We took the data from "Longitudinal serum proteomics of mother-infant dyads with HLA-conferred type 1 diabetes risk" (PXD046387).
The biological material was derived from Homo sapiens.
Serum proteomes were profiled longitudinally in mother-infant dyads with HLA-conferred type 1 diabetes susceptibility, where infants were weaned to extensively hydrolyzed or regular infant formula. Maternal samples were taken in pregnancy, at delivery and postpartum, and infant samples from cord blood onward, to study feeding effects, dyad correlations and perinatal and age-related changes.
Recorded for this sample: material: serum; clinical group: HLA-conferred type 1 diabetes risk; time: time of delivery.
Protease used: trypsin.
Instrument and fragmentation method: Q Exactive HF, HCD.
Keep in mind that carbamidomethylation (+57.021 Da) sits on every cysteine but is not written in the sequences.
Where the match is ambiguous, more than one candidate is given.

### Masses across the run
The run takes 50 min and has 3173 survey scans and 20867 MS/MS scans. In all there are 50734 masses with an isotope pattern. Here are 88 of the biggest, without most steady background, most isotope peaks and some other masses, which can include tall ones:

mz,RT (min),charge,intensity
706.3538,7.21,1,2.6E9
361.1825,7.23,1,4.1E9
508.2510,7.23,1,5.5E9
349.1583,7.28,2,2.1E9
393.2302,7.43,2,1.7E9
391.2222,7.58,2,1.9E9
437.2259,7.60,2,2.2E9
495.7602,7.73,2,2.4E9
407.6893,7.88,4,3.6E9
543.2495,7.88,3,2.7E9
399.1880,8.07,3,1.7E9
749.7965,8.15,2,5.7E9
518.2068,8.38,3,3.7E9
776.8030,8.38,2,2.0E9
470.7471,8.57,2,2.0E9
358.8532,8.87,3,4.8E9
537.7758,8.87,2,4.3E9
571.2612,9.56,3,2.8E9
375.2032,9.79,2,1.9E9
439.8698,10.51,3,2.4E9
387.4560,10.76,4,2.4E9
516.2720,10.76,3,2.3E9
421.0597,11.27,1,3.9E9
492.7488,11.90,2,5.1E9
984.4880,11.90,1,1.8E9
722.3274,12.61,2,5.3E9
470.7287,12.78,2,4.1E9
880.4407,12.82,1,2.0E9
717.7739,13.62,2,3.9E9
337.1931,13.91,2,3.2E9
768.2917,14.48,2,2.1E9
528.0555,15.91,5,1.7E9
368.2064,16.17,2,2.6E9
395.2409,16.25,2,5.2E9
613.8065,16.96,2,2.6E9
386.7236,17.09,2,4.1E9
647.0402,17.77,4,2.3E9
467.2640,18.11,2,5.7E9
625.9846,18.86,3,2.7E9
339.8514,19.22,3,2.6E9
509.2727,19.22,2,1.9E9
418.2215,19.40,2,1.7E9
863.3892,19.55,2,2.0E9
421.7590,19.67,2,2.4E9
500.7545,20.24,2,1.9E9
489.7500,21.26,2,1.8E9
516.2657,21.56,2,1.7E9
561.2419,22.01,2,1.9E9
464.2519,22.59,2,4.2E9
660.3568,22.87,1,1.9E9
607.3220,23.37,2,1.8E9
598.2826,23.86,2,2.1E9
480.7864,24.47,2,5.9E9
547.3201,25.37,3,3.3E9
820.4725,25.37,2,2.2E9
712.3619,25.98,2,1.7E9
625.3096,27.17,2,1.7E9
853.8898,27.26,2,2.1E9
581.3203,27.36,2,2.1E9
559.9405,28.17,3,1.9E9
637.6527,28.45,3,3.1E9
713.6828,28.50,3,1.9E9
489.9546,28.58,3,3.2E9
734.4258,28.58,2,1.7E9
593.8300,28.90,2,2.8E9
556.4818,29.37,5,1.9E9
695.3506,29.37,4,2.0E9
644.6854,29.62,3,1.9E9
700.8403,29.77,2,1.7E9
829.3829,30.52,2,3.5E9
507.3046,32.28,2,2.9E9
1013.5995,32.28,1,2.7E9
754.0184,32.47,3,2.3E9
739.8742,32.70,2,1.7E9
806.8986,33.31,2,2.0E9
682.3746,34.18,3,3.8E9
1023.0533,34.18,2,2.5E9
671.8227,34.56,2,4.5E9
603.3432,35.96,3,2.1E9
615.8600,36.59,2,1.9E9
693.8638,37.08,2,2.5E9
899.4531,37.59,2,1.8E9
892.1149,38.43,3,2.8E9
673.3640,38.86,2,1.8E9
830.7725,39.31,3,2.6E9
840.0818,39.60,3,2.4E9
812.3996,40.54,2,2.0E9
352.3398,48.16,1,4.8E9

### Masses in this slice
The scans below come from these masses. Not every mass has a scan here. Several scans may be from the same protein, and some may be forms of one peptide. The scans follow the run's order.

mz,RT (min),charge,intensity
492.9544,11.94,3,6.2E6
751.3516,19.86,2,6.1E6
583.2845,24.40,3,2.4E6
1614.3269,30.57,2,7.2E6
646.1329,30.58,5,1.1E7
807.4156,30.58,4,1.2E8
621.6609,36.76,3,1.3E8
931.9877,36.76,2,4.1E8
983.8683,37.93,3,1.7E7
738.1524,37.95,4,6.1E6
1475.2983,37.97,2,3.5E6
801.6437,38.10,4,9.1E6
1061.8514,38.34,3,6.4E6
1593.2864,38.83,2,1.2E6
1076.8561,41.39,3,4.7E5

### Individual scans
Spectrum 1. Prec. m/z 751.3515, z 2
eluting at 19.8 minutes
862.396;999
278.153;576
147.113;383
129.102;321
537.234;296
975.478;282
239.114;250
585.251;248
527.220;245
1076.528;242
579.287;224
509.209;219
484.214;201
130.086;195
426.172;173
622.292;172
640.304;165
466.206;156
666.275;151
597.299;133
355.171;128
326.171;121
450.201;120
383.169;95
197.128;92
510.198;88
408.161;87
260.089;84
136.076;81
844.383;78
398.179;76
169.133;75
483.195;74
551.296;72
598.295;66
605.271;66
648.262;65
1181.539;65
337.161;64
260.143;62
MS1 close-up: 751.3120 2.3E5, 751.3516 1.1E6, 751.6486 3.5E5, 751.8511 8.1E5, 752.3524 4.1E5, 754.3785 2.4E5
Putative peptide: [+43.0058]-SGTHTLPVESGDMK
Confidence: strong, 85%
Peak annotations: 129.102 = y1-H2O, 130.086 = y1-NH3, 147.113 = y1, 169.133 = int(PV-CO), 197.128 = int(PV), 239.114 = int(TH), 260.089 = int(SGD), 260.143 = y2-H2O, 278.153 = y2, 326.171 = int(PVE), 398.179 = a4, 408.161 = b4-H2O, 426.172 = b4, 450.201 = y4, 509.209 = b5-H2O, 527.220 = b5, 537.234 = y5, 585.251 = int(PVESGD), 598.295 = y11-H2O²⁺, 622.292 = b6-H2O, 640.304 = b6, 648.262 = y6-H2O, 666.275 = y6, 844.383 = y8-H2O, 862.396 = y8, 975.478 = y9, 1076.528 = y10

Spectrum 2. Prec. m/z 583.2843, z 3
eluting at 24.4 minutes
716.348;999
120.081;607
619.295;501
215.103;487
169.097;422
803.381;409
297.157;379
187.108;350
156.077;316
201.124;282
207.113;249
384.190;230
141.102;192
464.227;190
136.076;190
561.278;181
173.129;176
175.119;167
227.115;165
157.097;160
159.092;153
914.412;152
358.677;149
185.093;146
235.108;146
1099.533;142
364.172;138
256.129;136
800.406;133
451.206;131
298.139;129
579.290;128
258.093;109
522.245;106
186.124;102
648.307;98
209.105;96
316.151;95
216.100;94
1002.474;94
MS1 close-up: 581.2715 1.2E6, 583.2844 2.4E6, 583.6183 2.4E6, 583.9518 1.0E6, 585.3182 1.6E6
Putative peptide: VDLSFSPAQSPPASHAH
Confidence: very strong, 99%
Peak annotations: 120.081 = immonium F, 141.102 = int(PA-CO), 156.077 = y1, 157.097 = int(SP-CO), 169.097 = int(PA), 173.129 = int(LS-CO), 185.093 = int(SP), 187.108 = a2, 201.124 = int(LS), 207.113 = int(SF-CO), 209.105 = y2-H2O, 215.103 = b2, 216.100 = int(QS), 227.115 = y2, 235.108 = int(SF), 256.129 = int(SPA), 297.157 = int(PAQ), 298.139 = int(DLS-H2O), 316.151 = int(DLS), 358.677 = y7²⁺, 364.172 = y3, 384.190 = int(SPAQ), 451.206 = y4, 464.227 = int(PASHA), 522.245 = y5, 561.278 = int(PPASHA), 619.295 = y6, 716.348 = y7, 803.381 = y8, 914.412 = y9-NH3, 1002.474 = y10, 1099.533 = y11

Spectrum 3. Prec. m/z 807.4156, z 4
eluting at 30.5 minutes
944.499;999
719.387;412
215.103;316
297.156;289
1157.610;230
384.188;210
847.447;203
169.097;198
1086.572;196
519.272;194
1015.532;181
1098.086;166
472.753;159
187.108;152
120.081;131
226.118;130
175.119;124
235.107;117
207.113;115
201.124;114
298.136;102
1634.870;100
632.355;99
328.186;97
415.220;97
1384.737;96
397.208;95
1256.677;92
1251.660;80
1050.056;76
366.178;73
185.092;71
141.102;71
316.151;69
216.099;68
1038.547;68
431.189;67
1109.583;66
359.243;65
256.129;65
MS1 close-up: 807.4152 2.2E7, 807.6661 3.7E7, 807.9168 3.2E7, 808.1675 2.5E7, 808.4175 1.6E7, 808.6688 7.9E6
Against scan 2, this peptide measures about 1478.80 Da heavier. Recurring here: scan 2's b2. Moved by the same mass, divided by the ion's charge: scan 2's y1 to 1634.870 (y15 here), y7²⁺ to 1098.086 (y21²⁺ here).
Putative peptide: VDLSFSPAQSPPASHAHLQVAAAPQSLCALR
Confidence: very strong, 99%
Peak annotations: 120.081 = immonium F, 141.102 = int(PA-CO), 169.097 = int(PA), 175.119 = y1, 185.092 = int(SP), 187.108 = a2, 201.124 = int(LS), 207.113 = int(SF-CO), 215.103 = b2, 216.099 = int(QS), 226.118 = int(PQ), 235.107 = int(SF), 256.129 = int(SPA), 297.156 = int(PAQ), 316.151 = int(DLS), 328.186 = b3, 359.243 = y3, 384.188 = int(SPAQ), 397.208 = b4-H2O, 415.220 = b4, 472.753 = y8²⁺, 519.272 = y4, 632.355 = y5, 719.387 = y6, 847.447 = y7, 944.499 = y8, 1015.532 = y9, 1086.572 = y10, 1098.086 = y21²⁺, 1157.610 = y11, 1256.677 = y12, 1384.737 = y13, 1634.870 = y15

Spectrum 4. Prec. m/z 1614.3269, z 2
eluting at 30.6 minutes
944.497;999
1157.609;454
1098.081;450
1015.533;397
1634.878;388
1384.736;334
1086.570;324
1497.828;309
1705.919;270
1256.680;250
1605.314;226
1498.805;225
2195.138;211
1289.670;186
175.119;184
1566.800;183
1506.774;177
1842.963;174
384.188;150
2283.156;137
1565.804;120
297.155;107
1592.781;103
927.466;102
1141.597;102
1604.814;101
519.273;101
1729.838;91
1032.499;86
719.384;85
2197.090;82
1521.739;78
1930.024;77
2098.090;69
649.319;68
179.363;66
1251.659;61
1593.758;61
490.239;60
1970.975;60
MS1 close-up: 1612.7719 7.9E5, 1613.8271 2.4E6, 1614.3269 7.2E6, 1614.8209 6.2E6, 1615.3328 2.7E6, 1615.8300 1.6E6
Putative peptide: VDLSFSPAQSPPASHAHLQVAAAPQSLCALR with an M+1 precursor
Confidence: very strong, 99%
Peak annotations: 175.119 = y1, 297.155 = int(PAQ), 384.188 = int(SPAQ), 490.239 = int(PPASH), 519.273 = y4, 649.319 = b6, 719.384 = y6, 927.466 = b9-H2O, 944.497 = y8, 1015.533 = y9, 1032.499 = b10, 1086.570 = y10, 1098.081 = y21²⁺, 1141.597 = y22²⁺, 1157.609 = y11, 1256.680 = y12, 1289.670 = y25²⁺, 1384.736 = y13, 1497.828 = y14, 1506.774 = y29²⁺, 1521.739 = b15, 1592.781 = b16, 1604.814 = parent-H2O²⁺, 1605.314 = parent-NH3²⁺, 1634.878 = y15, 1705.919 = y16, 1729.838 = b17, 1842.963 = y17, 1930.024 = y18, 1970.975 = b19, 2098.090 = y20, 2195.138 = y21, 2283.156 = b23

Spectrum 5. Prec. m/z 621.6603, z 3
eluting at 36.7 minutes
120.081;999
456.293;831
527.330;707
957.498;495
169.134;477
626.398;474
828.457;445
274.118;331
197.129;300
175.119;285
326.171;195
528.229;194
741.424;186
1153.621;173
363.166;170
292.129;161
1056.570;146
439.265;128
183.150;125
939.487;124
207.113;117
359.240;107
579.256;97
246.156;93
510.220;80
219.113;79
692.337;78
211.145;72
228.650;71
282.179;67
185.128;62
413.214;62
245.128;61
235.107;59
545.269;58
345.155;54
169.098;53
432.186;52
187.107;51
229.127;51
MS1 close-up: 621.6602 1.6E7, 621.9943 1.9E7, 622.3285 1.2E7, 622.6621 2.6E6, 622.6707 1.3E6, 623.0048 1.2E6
Putative peptide: GSFALSFPVESDVAPIAR
Confidence: very strong, 99%
Peak annotations: 120.081 = immonium F, 169.098 = int(AP), 169.134 = int(PV-CO), 175.119 = y1, 183.150 = int(PI-CO), 185.128 = int(AL), 197.129 = int(PV), 207.113 = int(SF-CO), 211.145 = int(PI), 219.113 = int(FA), 228.650 = y4²⁺, 229.127 = y2-NH3, 235.107 = int(SF), 245.128 = int(FP), 246.156 = y2, 274.118 = b3-H2O, 282.179 = int(API), 292.129 = b3, 326.171 = int(PVE), 345.155 = b4-H2O, 359.240 = y3, 363.166 = b4, 439.265 = y4-NH3, 456.293 = y4, 527.330 = y5, 528.229 = int(PVESD), 545.269 = b6-H2O, 626.398 = y6, 692.337 = b7-H2O, 741.424 = y7, 828.457 = y8, 939.487 = y9-H2O, 957.498 = y9, 1056.570 = y10, 1153.621 = y11

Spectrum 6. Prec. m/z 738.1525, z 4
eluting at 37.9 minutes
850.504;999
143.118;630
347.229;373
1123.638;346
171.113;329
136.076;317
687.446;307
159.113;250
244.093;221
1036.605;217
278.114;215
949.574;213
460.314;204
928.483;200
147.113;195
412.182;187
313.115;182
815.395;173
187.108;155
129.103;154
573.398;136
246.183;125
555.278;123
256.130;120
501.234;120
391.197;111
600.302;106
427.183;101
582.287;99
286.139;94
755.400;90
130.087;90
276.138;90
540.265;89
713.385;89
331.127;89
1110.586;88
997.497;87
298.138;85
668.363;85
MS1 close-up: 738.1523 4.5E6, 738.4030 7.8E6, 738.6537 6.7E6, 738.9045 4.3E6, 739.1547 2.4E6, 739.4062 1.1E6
Putative peptide: AVDQSVLLM[+15.9949]KPEAELSVSSVYNLLTVK
Confidence: very strong, 99%
Peak annotations: 129.103 = y1-H2O, 130.087 = y1-NH3, 136.076 = immonium Y, 143.118 = a2, 147.113 = y1, 159.113 = int(SV-CO), 171.113 = b2, 187.108 = int(SV), 244.093 = int(DQ), 246.183 = y2, 276.138 = int(M[+15.9949]K), 278.114 = int(YN), 286.139 = b3, 298.138 = int(PEA), 313.115 = int(DQS-H2O), 331.127 = int(DQS), 347.229 = y3, 391.197 = int(YNL), 427.183 = int(PEAE), 460.314 = y4, 501.234 = b5, 540.265 = int(PEAEL), 573.398 = y5, 582.287 = b6-H2O, 600.302 = b6, 687.446 = y6, 713.385 = b7, 850.504 = y7, 949.574 = y8, 1036.605 = y9, 1123.638 = y10

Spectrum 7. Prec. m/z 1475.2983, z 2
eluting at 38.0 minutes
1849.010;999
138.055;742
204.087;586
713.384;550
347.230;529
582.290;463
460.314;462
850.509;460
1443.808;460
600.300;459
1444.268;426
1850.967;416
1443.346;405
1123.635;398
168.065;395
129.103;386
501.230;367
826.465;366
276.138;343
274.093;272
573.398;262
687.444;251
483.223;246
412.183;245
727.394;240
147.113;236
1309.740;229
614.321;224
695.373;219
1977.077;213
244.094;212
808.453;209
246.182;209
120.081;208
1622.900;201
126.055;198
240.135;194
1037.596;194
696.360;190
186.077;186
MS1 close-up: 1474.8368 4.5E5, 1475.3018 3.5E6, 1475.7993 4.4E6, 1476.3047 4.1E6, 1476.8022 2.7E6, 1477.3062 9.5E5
The same neutral mass as scan 6, in a different charge state and at about the same time. Recurring here: scan 6's y1, y2, y3, y4, y5, y6, y7 and y10.
Putative peptide: AVDQSVLLM[+15.9949]KPEAELSVSSVYNLLTVK
Confidence: very strong, 99%
Peak annotations: 129.103 = y1-H2O, 147.113 = y1, 244.094 = int(DQ), 246.182 = y2, 276.138 = int(M[+15.9949]K), 347.230 = y3, 460.314 = y4, 483.223 = b5-H2O, 501.230 = b5, 573.398 = y5, 582.290 = b6-H2O, 600.300 = b6, 687.444 = y6, 695.373 = b7-H2O, 696.360 = b7-NH3, 713.384 = b7, 808.453 = b8-H2O, 826.465 = b8, 850.509 = y7, 1037.596 = b10-CH4SO, 1123.635 = y10, 1309.740 = y12, 1622.900 = y15, 1849.010 = y17, 1977.077 = y18

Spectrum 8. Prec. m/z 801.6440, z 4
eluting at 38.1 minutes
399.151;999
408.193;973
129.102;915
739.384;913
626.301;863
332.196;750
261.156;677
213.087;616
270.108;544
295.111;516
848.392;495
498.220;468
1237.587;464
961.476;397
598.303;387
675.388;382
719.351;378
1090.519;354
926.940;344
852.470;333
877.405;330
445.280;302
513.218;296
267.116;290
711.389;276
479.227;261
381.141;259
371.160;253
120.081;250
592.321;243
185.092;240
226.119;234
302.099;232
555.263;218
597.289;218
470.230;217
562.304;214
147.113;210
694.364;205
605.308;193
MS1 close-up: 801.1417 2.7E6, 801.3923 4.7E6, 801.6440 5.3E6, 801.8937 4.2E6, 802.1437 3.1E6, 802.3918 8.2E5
Putative peptide: M[+15.9949]FIFAILPDGEVVGDSEKFEIENCLANK with an M+2 precursor
Confidence: very strong, 99%
Peak annotations: 120.081 = immonium F, 129.102 = y1-H2O, 147.113 = y1, 185.092 = int(PD-CO), 213.087 = int(PD), 261.156 = y2, 267.116 = a2, 270.108 = int(PDG), 295.111 = b2, 302.099 = int(DGE), 332.196 = y3, 399.151 = int(PDGE), 408.193 = b3, 445.280 = y4, 498.220 = int(PDGEV), 555.263 = b4, 562.304 = b5-CH4SO, 597.289 = int(PDGEVV), 598.303 = a5, 605.308 = y5, 626.301 = b5, 675.388 = b6-CH4SO, 711.389 = a6, 719.351 = y6, 739.384 = b6, 848.392 = y7, 852.470 = b7, 877.405 = y15²⁺, 926.940 = y16²⁺, 961.476 = y8, 1090.519 = y9, 1237.587 = y10

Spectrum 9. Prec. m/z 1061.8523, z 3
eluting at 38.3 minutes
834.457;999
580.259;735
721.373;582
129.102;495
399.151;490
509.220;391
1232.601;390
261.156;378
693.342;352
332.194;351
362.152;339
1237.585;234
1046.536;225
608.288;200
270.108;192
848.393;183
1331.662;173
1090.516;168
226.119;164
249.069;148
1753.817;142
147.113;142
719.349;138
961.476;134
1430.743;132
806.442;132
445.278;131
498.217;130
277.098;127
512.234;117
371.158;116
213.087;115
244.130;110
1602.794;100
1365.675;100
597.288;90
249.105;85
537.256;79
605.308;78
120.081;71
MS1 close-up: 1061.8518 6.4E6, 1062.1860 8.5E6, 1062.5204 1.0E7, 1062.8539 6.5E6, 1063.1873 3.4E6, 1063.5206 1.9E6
Putative peptide: none found

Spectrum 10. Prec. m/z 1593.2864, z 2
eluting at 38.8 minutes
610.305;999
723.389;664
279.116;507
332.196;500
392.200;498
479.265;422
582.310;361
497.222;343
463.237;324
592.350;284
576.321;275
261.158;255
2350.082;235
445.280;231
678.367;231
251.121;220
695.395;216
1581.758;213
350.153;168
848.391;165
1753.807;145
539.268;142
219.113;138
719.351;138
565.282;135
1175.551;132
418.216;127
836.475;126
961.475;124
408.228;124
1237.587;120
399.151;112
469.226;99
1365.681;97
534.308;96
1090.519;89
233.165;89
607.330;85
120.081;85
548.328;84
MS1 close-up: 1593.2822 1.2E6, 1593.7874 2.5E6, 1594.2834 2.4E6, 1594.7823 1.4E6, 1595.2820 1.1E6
Putative peptide: MFIFAILPDGEVVGDSEKFEIENCLANK
Confidence: very strong, 99%
Peak annotations: 120.081 = immonium F, 219.113 = int(FA), 251.121 = a2, 261.158 = y2, 279.116 = b2, 332.196 = y3, 392.200 = b3, 399.151 = int(PDGE), 408.228 = int(FIF), 445.280 = y4, 479.265 = int(FIFA), 539.268 = b4, 582.310 = a5, 610.305 = b5, 695.395 = a6, 719.351 = y6, 723.389 = b6, 836.475 = b7, 848.391 = y7, 961.475 = y8, 1090.519 = y9, 1175.551 = y21²⁺, 1237.587 = y10, 1365.681 = y11, 1581.758 = y13, 1753.807 = y15, 2350.082 = y21

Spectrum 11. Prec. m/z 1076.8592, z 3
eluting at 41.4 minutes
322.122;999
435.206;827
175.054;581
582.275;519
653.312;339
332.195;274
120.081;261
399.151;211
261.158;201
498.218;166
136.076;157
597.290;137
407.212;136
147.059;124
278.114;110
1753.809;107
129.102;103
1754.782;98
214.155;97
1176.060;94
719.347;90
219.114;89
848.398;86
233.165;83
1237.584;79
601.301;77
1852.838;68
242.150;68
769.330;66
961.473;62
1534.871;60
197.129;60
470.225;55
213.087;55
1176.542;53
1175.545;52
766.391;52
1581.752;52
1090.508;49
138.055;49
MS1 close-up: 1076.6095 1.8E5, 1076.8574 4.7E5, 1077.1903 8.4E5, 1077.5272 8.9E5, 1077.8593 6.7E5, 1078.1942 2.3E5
Against scan 10, the neutral mass is about 43.00 Da heavier. Shared peaks include that scan's y6, y7, y8, y9, y10, y13, y15 and y21²⁺. Moved by the same mass: that scan's b2 to 322.122, b3 to 435.206, b4 to 582.275, b5 to 653.312, b6 to 766.391.
Putative peptide: [+43.0058]-MFIFAILPDGEVVGDSEKFEIENCLANK
Confidence: strong, 90%
Peak annotations: 120.081 = immonium F, 129.102 = y1-H2O, 147.059 = a1, 175.054 = b1, 213.087 = int(PD), 219.114 = int(FA), 261.158 = y2, 322.122 = b2, 332.195 = y3, 399.151 = int(PDGE), 407.212 = a3, 435.206 = b3, 498.218 = int(PDGEV), 582.275 = b4, 597.290 = int(PDGEVV), 653.312 = b5, 719.347 = y6, 766.391 = b6, 848.398 = y7, 961.473 = y8, 1090.508 = y9, 1175.545 = y21²⁺, 1237.584 = y10, 1581.752 = y13, 1753.809 = y15, 1852.838 = y16

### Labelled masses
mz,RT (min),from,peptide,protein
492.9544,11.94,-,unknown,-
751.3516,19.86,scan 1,[+43.0058]-SGTHTLPVESGDMK,PZP
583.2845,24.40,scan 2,VDLSFSPAQSPPASHAH,PZP
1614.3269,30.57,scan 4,VDLSFSPAQSPPASHAHLQVAAAPQSLCALR with an M+1 precursor,PZP
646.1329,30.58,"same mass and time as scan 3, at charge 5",VDLSFSPAQSPPASHAHLQVAAAPQSLCALR,PZP
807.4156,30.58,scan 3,VDLSFSPAQSPPASHAHLQVAAAPQSLCALR,PZP
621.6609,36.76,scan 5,GSFALSFPVESDVAPIAR,PZP
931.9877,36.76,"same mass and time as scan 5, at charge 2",GSFALSFPVESDVAPIAR,PZP
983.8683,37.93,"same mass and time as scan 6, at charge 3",AVDQSVLLM[+15.9949]KPEAELSVSSVYNLLTVK,PZP
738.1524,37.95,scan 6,AVDQSVLLM[+15.9949]KPEAELSVSSVYNLLTVK,PZP
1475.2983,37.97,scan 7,AVDQSVLLM[+15.9949]KPEAELSVSSVYNLLTVK,PZP
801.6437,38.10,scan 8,M[+15.9949]FIFAILPDGEVVGDSEKFEIENCLANK with an M+2 precursor,PZP
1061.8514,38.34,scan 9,unknown,-
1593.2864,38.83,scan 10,MFIFAILPDGEVVGDSEKFEIENCLANK,PZP
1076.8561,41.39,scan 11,[+43.0058]-MFIFAILPDGEVVGDSEKFEIENCLANK,PZP

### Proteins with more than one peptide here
- Scans 1, 2, 3, 4, 5, 6, 7, 8, 10 and 11: 6 peptides of Pregnancy zone protein (PZP, P20742). These scans cover residues 504-621 of its 1482 residues.